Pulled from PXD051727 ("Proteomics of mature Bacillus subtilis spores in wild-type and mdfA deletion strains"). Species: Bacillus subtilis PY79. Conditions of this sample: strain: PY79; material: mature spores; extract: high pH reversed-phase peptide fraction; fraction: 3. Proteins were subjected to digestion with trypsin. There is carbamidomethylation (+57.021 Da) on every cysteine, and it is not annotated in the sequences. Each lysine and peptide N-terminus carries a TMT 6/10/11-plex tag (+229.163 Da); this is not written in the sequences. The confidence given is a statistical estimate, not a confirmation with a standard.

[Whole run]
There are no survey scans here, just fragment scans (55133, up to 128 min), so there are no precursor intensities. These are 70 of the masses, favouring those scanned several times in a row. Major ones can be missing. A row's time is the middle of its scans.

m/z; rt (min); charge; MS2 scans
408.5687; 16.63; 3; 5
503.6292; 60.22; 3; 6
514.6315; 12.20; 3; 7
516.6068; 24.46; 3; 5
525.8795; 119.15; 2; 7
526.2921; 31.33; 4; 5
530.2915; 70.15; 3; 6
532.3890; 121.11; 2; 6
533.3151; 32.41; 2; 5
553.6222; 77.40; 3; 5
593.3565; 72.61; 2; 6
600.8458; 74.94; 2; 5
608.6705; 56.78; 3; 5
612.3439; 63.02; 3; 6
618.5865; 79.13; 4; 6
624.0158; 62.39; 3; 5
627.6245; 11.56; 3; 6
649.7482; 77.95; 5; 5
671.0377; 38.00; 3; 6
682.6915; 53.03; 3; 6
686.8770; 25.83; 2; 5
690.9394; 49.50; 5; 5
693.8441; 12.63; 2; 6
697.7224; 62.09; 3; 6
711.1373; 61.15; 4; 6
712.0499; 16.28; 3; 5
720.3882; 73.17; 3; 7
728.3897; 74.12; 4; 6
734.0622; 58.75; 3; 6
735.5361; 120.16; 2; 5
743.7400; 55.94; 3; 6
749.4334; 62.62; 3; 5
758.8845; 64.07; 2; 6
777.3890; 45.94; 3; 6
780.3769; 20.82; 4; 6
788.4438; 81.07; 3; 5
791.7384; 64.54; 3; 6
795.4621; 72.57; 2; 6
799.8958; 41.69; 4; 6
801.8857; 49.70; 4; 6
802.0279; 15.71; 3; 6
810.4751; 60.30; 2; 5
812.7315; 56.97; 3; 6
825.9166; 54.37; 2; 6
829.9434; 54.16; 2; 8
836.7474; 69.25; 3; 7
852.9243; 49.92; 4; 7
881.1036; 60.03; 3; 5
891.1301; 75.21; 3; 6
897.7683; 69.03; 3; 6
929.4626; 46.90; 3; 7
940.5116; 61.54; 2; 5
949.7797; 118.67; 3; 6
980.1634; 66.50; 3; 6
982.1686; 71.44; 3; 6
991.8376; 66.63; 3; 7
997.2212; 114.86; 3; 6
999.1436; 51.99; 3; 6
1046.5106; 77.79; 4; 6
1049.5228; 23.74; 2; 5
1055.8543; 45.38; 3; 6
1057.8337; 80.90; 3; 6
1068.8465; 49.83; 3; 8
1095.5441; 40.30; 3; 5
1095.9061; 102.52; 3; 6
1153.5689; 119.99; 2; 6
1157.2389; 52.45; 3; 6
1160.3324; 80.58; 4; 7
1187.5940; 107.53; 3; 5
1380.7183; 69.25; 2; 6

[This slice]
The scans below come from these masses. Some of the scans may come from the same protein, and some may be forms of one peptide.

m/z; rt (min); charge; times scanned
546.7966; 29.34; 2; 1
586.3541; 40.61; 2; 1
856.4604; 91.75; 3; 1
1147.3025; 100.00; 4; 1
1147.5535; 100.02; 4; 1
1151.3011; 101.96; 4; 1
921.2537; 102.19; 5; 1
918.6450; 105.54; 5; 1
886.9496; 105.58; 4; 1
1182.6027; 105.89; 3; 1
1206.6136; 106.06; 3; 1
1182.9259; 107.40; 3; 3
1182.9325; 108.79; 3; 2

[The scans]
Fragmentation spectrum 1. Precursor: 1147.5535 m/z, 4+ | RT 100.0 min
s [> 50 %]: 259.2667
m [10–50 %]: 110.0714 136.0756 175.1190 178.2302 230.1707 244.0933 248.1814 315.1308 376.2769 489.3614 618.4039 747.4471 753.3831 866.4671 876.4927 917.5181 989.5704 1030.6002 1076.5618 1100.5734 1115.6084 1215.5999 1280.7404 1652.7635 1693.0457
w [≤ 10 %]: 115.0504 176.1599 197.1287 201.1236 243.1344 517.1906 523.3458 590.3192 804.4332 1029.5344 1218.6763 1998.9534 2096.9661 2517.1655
Peak labels:
| m/z | ion |
|---|---|
| 110.0714 | H immonium |
| 136.0756 | Y immonium |
| 201.1236 | LS internal |
| 230.1707 | whole tag |
| 243.1344 | LE internal |
| 244.0933 | DQ internal |
| 376.2769 | y1+ |
| 489.3614 | y2+ |
| 590.3192 | b3+ |
| 618.4039 | y3+ |
| 747.4471 | y4+ |
| 753.3831 | b4+ |
| 866.4671 | b5+ |
| 876.4927 | y5+ |
| 989.5704 | y6+ |
| 1029.5344 | b6+ |
| 1076.5618 | y16++ |
| 1100.5734 | b7+ |
| 1215.5999 | b8+ |
| 1218.6763 | y8+ |
| 1652.7635 | b12+ |
| 2096.9661 | b16-CH4SO+ |
Sequence: TMQYLYAN[+0.9840]GDQHVFM[+15.9949]DTSSYEQLELSATQIEEELK - fairly confident, 90%

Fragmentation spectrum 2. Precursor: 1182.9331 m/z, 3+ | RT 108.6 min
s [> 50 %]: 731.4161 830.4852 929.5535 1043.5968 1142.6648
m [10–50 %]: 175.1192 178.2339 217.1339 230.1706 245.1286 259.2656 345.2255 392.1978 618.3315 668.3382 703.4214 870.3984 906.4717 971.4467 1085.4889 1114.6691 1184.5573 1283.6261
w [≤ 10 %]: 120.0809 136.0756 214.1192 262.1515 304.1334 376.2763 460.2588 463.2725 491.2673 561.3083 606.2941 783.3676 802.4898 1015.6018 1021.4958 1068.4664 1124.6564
Peak labels:
| m/z | ion |
|---|---|
| 120.0809 | F immonium |
| 136.0756 | Y immonium |
| 175.1192 | y1+ |
| 214.1192 | VN internal |
| 217.1339 | PF-CO internal |
| 230.1706 | whole tag |
| 245.1286 | PF internal |
| 262.1515 | y2+ |
| 392.1978 | PFF internal |
| 460.2588 | b2+ |
| 491.2673 | VPFF internal |
| 561.3083 | b3+ |
| 606.2941 | PFFVN[+0.9840] internal |
| 618.3315 | b4+ |
| 668.3382 | y6+ |
| 703.4214 | a5+ |
| 731.4161 | b5+ |
| 783.3676 | y7+ |
| 802.4898 | a6+ |
| 830.4852 | b6+ |
| 870.3984 | y8+ |
| 929.5535 | b7+ |
| 971.4467 | y9+ |
| 1015.6018 | a8+ |
| 1043.5968 | b8+ |
| 1068.4664 | y10-NH3+ |
| 1085.4889 | y10+ |
| 1114.6691 | a9+ |
| 1124.6564 | b9-H2O+ |
| 1142.6648 | b9+ |
| 1184.5573 | y11+ |
| 1283.6261 | y12+ |
Sequence: TETGLVVNVPFFVN[+0.9840]EGDTLVVNTSDGSYVSR with an M+1 precursor - leaning, 75% / TETGLVVNVPFFVNEGDTLVVNTSDGSYVSR with an M+2 precursor - doubtful, 15%
Either deamidation, or the instrument picked a heavier isotope.

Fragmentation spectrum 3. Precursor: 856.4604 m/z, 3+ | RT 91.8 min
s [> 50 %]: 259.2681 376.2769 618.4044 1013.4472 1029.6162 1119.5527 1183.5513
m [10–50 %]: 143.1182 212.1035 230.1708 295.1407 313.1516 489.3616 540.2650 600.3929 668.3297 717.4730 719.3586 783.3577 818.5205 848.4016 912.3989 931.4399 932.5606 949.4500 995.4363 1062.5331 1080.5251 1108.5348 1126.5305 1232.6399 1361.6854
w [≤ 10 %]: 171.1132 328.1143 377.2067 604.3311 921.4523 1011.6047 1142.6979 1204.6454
Peak labels:
| m/z | ion |
|---|---|
| 143.1182 | LG-CO internal |
| 171.1132 | LG internal |
| 212.1035 | PN internal |
| 230.1708 | whole tag |
| 295.1407 | PNT-H2O internal |
| 313.1516 | PNT internal |
| 376.2769 | y1+ |
| 377.2067 | b1+ |
| 489.3616 | y2+ |
| 540.2650 | b2+ |
| 600.3929 | y3-H2O+ |
| 604.3311 | b3-CH4SO+ |
| 618.4044 | y3+ |
| 668.3297 | b3+ |
| 717.4730 | y4+ |
| 719.3586 | b4-CH4SO+ |
| 783.3577 | b4+ |
| 818.5205 | y5+ |
| 848.4016 | b5-CH4SO+ |
| 912.3989 | b5+ |
| 932.5606 | y6+ |
| 949.4500 | b6-CH4SO+ |
| 995.4363 | b6-H2O+ |
| 1011.6047 | y7-H2O+ |
| 1013.4472 | b6+ |
| 1029.6162 | y7+ |
| 1062.5331 | b7-CH4SO+ |
| 1119.5527 | b8-CH4SO+ |
| 1126.5305 | b7+ |
| 1142.6979 | y8+ |
| 1183.5513 | b8+ |
| 1232.6399 | b9-CH4SO+ |
| 1361.6854 | b10-CH4SO+ |
Sequence: M[+15.9949]YQDETLGIELPNTVELK - confident, 99%

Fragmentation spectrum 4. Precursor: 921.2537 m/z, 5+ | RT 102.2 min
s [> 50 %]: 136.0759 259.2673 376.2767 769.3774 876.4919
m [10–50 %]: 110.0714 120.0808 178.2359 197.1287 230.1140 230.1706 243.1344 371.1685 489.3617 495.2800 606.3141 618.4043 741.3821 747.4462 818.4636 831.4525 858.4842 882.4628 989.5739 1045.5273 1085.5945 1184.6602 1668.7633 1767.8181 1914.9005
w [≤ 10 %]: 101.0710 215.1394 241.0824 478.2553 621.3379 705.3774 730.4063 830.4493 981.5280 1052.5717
Compared with scan 1, the neutral mass is about 15.05 Da heavier. Shared peaks include scan 1's y1+, y2+, y3+, y4+, y5+ and y6+.
Peak labels:
| m/z | ion |
|---|---|
| 101.0710 | Q immonium |
| 110.0714 | H immonium |
| 120.0808 | F immonium |
| 136.0759 | Y immonium |
| 215.1394 | LE-CO internal |
| 230.1140 | TQ internal |
| 230.1706 | whole tag |
| 243.1344 | LE internal |
| 376.2767 | y1+ |
| 478.2553 | b2+ |
| 489.3617 | y2+ |
| 606.3141 | b3+ |
| 618.4043 | y3+ |
| 705.3774 | b4-CH4SO+ |
| 741.3821 | a4+ |
| 747.4462 | y4+ |
| 769.3774 | b4+ |
| 818.4636 | b5-CH4SO+ |
| 858.4842 | y5-H2O+ |
| 876.4919 | y5+ |
| 882.4628 | b5+ |
| 981.5280 | b6-CH4SO+ |
| 989.5739 | y6+ |
| 1045.5273 | b6+ |
| 1052.5717 | b7-CH4SO+ |
Sequence: TM[+15.9949]QYLYANGDQHVFM[+15.9949]DTSSYEQLELSATQIEEELK - fairly confident, 90%

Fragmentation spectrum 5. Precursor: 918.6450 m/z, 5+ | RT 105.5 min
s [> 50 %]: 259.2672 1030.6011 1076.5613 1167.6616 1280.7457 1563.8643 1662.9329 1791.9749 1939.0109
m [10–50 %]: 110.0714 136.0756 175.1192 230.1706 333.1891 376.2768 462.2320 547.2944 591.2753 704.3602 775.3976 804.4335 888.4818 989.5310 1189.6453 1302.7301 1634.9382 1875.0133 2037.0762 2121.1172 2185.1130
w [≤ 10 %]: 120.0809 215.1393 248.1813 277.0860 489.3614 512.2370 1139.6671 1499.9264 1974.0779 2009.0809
Peak labels:
| m/z | ion |
|---|---|
| 110.0714 | H immonium |
| 120.0809 | F immonium |
| 136.0756 | Y immonium |
| 230.1706 | whole tag |
| 376.2768 | y1+ |
| 489.3614 | y2+ |
Sequence: GYAFSPDHEM[+15.9949]QREFESAFPYQETEDQLRSIHEIK - doubtful, 25% / TMQYLYAN[+0.9840]GDQHVFM[+15.9949]DTSSYEQLELSATQIEEELK with an M+2 precursor - doubtful, 15% / TM[+15.9949]QYLYANGDQHVFMDTSSYEQLELSATQIEEELK with an M+3 precursor - doubtful, 5%

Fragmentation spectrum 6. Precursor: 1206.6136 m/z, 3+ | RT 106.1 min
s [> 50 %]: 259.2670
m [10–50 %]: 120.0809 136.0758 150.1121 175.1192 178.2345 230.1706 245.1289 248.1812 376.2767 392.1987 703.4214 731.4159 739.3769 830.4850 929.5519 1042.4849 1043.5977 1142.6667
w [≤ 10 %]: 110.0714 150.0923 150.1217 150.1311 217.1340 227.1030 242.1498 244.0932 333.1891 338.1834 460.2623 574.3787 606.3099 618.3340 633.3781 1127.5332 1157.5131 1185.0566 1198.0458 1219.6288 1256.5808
Peak labels:
| m/z | ion |
|---|---|
| 120.0809 | F immonium |
| 136.0758 | Y immonium |
| 217.1340 | PF-CO internal |
| 230.1706 | whole tag |
| 244.0932 | NE internal |
| 245.1289 | PF internal |
| 333.1891 | y3+ |
| 392.1987 | PFF internal |
| 460.2623 | b2+ |
| 618.3340 | b4+ |
| 703.4214 | a5+ |
| 731.4159 | b5+ |
| 739.3769 | y7+ |
| 830.4850 | b6+ |
| 929.5519 | b7+ |
| 1042.4849 | y10+ |
| 1043.5977 | b8+ |
| 1142.6667 | b9+ |
| 1157.5131 | y11+ |
| 1256.5808 | y12+ |
Sequence: TETGLVVNVPFFVNEGDTLVVN[+0.9840]TSDGSYVSRA with an M+1 precursor - fairly confident, 85%

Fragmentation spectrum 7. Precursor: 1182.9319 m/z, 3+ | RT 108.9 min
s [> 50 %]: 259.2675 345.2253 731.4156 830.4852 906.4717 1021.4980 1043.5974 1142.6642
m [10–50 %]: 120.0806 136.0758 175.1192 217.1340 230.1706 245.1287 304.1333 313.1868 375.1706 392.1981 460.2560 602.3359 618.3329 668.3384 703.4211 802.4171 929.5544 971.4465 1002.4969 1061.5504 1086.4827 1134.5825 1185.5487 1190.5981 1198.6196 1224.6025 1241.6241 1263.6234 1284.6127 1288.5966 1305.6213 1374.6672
Peak labels:
| m/z | ion |
|---|---|
| 120.0806 | F immonium |
| 136.0758 | Y immonium |
| 175.1192 | y1+ |
| 230.1706 | whole tag |
| 245.1287 | y2-NH3+ |
| 313.1868 | VVN internal |
| 392.1981 | PFF internal |
| 618.3329 | b4+ |
| 668.3384 | y6+ |
| 703.4211 | a5+ |
| 731.4156 | b5+ |
| 830.4852 | b6+ |
| 929.5544 | b7+ |
| 971.4465 | y9+ |
| 1043.5974 | b8+ |
| 1086.4827 | y10+ |
| 1142.6642 | b9+ |
| 1185.5487 | y11+ |
| 1284.6127 | y12+ |
Sequence: TETGLVVNVPFFVNEGDTLVVN[+0.9840]TSDGSYVSR with an M+1 precursor - leaning, 70% / TETGLVVNVPFFVN[+0.9840]EGDTLVVN[+0.9840]TSDGSYVSR - doubtful, 20%
Either deamidation, or the instrument picked a heavier isotope.

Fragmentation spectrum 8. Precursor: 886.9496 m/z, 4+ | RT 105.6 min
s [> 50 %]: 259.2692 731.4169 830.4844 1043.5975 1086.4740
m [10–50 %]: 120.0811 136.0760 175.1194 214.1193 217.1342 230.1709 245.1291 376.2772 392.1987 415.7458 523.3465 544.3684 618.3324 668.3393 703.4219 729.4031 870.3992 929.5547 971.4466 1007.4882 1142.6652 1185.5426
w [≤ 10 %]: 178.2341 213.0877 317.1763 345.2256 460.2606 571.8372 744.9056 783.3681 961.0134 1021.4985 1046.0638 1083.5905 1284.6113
Peak labels:
| m/z | ion |
|---|---|
| 120.0811 | F immonium |
| 136.0760 | Y immonium |
| 175.1194 | y1+ |
| 214.1193 | VN internal |
| 217.1342 | PF-CO internal |
| 230.1709 | whole tag |
| 245.1291 | PF internal |
| 392.1987 | PFF internal |
| 460.2606 | b2+ |
| 618.3324 | b4+ |
| 668.3393 | y6+ |
| 703.4219 | a5+ |
| 731.4169 | b5+ |
| 783.3681 | y7+ |
| 830.4844 | b6+ |
| 870.3992 | y8+ |
| 929.5547 | b7+ |
| 971.4466 | y9+ |
| 1043.5975 | b8+ |
| 1142.6652 | b9+ |
Sequence: TETGLVVNVPFFVNEGDTLVVNTSDGSYVSR - fairly confident, 90%

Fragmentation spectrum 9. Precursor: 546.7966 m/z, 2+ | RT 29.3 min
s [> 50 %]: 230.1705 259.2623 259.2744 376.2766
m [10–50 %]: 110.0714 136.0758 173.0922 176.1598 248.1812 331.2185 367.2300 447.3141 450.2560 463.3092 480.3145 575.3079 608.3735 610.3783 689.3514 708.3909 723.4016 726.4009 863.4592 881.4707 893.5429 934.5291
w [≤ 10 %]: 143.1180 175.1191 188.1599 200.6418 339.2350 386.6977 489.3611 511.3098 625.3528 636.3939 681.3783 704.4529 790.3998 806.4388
Peak labels: none
Sequence: no reliable match

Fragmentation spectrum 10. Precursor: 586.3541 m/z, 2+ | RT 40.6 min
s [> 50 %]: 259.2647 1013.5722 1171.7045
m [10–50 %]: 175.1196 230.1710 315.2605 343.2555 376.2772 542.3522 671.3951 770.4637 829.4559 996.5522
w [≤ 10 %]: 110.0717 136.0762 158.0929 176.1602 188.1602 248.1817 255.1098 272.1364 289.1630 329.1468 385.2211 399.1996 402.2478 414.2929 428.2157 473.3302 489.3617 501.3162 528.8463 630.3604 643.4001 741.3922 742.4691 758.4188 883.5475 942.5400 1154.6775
Peak labels:
| m/z | ion |
|---|---|
| 158.0929 | y1-NH3+ |
| 175.1196 | y1+ |
| 230.1710 | whole tag |
| 272.1364 | y2-NH3+ |
| 289.1630 | y2+ |
| 315.2605 | a1+ |
| 329.1468 | AQE internal |
| 343.2555 | b1+ |
| 385.2211 | y3-NH3+ |
| 402.2478 | y3+ |
| 414.2929 | b2+ |
| 428.2157 | AQEV internal |
| 501.3162 | y4+ |
| 542.3522 | b3+ |
| 630.3604 | y5+ |
| 643.4001 | a4+ |
| 671.3951 | b4+ |
| 741.3922 | y6-NH3+ |
| 742.4691 | a5+ |
| 758.4188 | y6+ |
| 770.4637 | b5+ |
| 829.4559 | y7+ |
| 883.5475 | b6+ |
| 1171.7045 | prec+ |
Sequence: IAQEVINR - confident, 99%

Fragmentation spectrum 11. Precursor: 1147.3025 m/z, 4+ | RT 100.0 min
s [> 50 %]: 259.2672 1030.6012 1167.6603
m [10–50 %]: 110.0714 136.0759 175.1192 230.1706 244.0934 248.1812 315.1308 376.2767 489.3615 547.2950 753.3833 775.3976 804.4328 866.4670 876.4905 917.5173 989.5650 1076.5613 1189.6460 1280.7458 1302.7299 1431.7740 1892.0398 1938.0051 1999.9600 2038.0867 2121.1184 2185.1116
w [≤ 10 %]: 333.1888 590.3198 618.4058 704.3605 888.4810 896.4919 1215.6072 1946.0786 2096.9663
Against scan 4, the neutral mass is about 16.05 Da lighter. Shared peaks include scan 4's y1+, y2+, y3+ and y5+.
Peak labels:
| m/z | ion |
|---|---|
| 110.0714 | H immonium |
| 136.0759 | Y immonium |
| 230.1706 | whole tag |
| 376.2767 | y1+ |
| 489.3615 | y2+ |
| 590.3198 | b3+ |
| 618.4058 | y3+ |
| 753.3833 | b4+ |
| 866.4670 | b5+ |
| 876.4905 | y5+ |
| 1076.5613 | y16++ |
| 2096.9663 | b34-H2O++ |
Sequence: TMQYLYANGDQHVFM[+15.9949]DTSSYEQLELSATQIEEELK - fairly confident, 90%

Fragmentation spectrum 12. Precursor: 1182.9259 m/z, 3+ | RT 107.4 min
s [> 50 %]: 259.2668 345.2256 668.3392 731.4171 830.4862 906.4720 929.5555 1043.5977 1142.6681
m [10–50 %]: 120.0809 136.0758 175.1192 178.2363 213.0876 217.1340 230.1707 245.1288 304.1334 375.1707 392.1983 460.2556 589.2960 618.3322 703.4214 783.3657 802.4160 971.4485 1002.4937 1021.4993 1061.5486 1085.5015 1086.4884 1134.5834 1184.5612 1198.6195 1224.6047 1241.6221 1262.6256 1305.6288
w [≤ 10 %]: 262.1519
Peak labels:
| m/z | ion |
|---|---|
| 120.0809 | F immonium |
| 136.0758 | Y immonium |
| 175.1192 | y1+ |
| 230.1707 | whole tag |
| 245.1288 | y2-NH3+ |
| 262.1519 | y2+ |
| 392.1983 | PFF internal |
| 618.3322 | b4+ |
| 668.3392 | y6+ |
| 703.4214 | a5+ |
| 731.4171 | b5+ |
| 783.3657 | y7+ |
| 830.4862 | b6+ |
| 929.5555 | b7+ |
| 971.4485 | y9+ |
| 1043.5977 | b8+ |
| 1142.6681 | b9+ |
| 1184.5612 | y11+ |
Sequence: TETGLVVNVPFFVN[+0.9840]EGDTLVVNTSDGSYVSR with an M+1 precursor - tentative, 60% / TETGLVVNVPFFVN[+0.9840]EGDTLVVN[+0.9840]TSDGSYVSR - doubtful, 20%
Either deamidation, or the instrument picked a heavier isotope.

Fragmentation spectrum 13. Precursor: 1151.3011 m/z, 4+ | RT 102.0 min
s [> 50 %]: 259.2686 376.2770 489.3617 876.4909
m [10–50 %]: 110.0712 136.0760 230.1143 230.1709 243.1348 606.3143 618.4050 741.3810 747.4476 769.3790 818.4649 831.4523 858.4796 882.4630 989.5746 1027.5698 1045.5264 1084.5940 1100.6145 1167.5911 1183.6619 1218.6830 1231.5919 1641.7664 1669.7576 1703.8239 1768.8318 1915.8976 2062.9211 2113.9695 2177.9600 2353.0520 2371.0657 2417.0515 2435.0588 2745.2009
Same neutral mass as scan 4, in a different charge state and at about the same time. Recurring here: that scan's b5+, b6+, y1+, y2+, y3+, y4+, y5+ and y6+.
Peak labels:
| m/z | ion |
|---|---|
| 110.0712 | H immonium |
| 136.0760 | Y immonium |
| 230.1143 | TQ internal |
| 230.1709 | whole tag |
| 243.1348 | LE internal |
| 376.2770 | y1+ |
| 489.3617 | y2+ |
| 606.3143 | b3+ |
| 618.4050 | y3+ |
| 741.3810 | a4+ |
| 747.4476 | y4+ |
| 769.3790 | b4+ |
| 818.4649 | b5-CH4SO+ |
| 858.4796 | y5-H2O+ |
| 876.4909 | y5+ |
| 882.4630 | b5+ |
| 989.5746 | y6+ |
| 1045.5264 | b6+ |
| 1100.6145 | y7-NH3+ |
| 1218.6830 | y8+ |
| 2113.9695 | b34++ |
Sequence: TM[+15.9949]QYLYANGDQHVFM[+15.9949]DTSSYEQLELSATQIEEELK - fairly confident, 90%

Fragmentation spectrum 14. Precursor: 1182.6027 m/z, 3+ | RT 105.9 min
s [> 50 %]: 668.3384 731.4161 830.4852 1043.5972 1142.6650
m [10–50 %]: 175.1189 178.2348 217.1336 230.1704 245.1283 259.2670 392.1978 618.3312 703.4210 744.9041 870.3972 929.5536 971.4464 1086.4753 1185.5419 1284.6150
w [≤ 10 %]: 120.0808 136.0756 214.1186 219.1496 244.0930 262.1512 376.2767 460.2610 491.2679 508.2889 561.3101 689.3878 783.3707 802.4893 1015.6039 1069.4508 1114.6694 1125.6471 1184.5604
Relative to scan 8, this peptide measures about 1.02 Da heavier. Shared peaks include that scan's b7+, b8+, b9+, y1+, y6+, y7+, y8+ and y9+.
Peak labels:
| m/z | ion |
|---|---|
| 120.0808 | F immonium |
| 136.0756 | Y immonium |
| 175.1189 | y1+ |
| 214.1186 | VN internal |
| 230.1704 | whole tag |
| 244.0930 | NE internal |
| 245.1283 | y2-NH3+ |
| 262.1512 | y2+ |
| 392.1978 | PFF internal |
| 460.2610 | b2+ |
| 491.2679 | VPFF internal |
| 561.3101 | b3+ |
| 618.3312 | b4+ |
| 668.3384 | y6+ |
| 703.4210 | a5+ |
| 731.4161 | b5+ |
| 783.3707 | y7+ |
| 802.4893 | a6+ |
| 830.4852 | b6+ |
| 870.3972 | y8+ |
| 929.5536 | b7+ |
| 971.4464 | y9+ |
| 1015.6039 | a8+ |
| 1043.5972 | b8+ |
| 1069.4508 | y10-NH3+ |
| 1086.4753 | y10+ |
| 1114.6694 | a9+ |
| 1125.6471 | b9-NH3+ |
| 1142.6650 | b9+ |
| 1185.5419 | y11+ |
| 1284.6150 | y12+ |
Sequence: TETGLVVNVPFFVNEGDTLVVN[+0.9840]TSDGSYVSR - confident, 99%

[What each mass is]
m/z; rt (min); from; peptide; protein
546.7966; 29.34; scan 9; unknown; -
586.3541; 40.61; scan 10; IAQEVINR; yerH
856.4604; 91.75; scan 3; M[+15.9949]YQDETLGIELPNTVELK; efp
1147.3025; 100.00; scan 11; TMQYLYANGDQHVFM[+15.9949]DTSSYEQLELSATQIEEELK; efp
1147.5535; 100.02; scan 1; TMQYLYAN[+0.9840]GDQHVFM[+15.9949]DTSSYEQLELSATQIEEELK; efp
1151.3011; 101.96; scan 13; TM[+15.9949]QYLYANGDQHVFM[+15.9949]DTSSYEQLELSATQIEEELK; efp
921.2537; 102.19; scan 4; TM[+15.9949]QYLYANGDQHVFM[+15.9949]DTSSYEQLELSATQIEEELK; efp
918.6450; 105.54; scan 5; GYAFSPDHEM[+15.9949]QREFESAFPYQETEDQLRSIHEIK (only a guess); -
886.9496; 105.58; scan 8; TETGLVVNVPFFVNEGDTLVVNTSDGSYVSR; efp
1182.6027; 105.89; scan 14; TETGLVVNVPFFVNEGDTLVVN[+0.9840]TSDGSYVSR; efp
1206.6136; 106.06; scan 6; TETGLVVNVPFFVNEGDTLVVN[+0.9840]TSDGSYVSRA with an M+1 precursor; efp
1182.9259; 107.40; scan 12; TETGLVVNVPFFVN[+0.9840]EGDTLVVNTSDGSYVSR with an M+1 precursor (uncertain); efp, if the peptide is right
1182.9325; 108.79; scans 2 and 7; TETGLVVNVPFFVN[+0.9840]EGDTLVVNTSDGSYVSR with an M+1 precursor (uncertain); efp

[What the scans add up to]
- Scans 1, 2, 3, 4, 6, 7, 8, 11, 13 and 14: 4 peptides of Elongation factor P (efp, P49778). These scans cover residues 69-103, 115-132 and 154-185 of its 185 residues. Scan 12 may belong here too.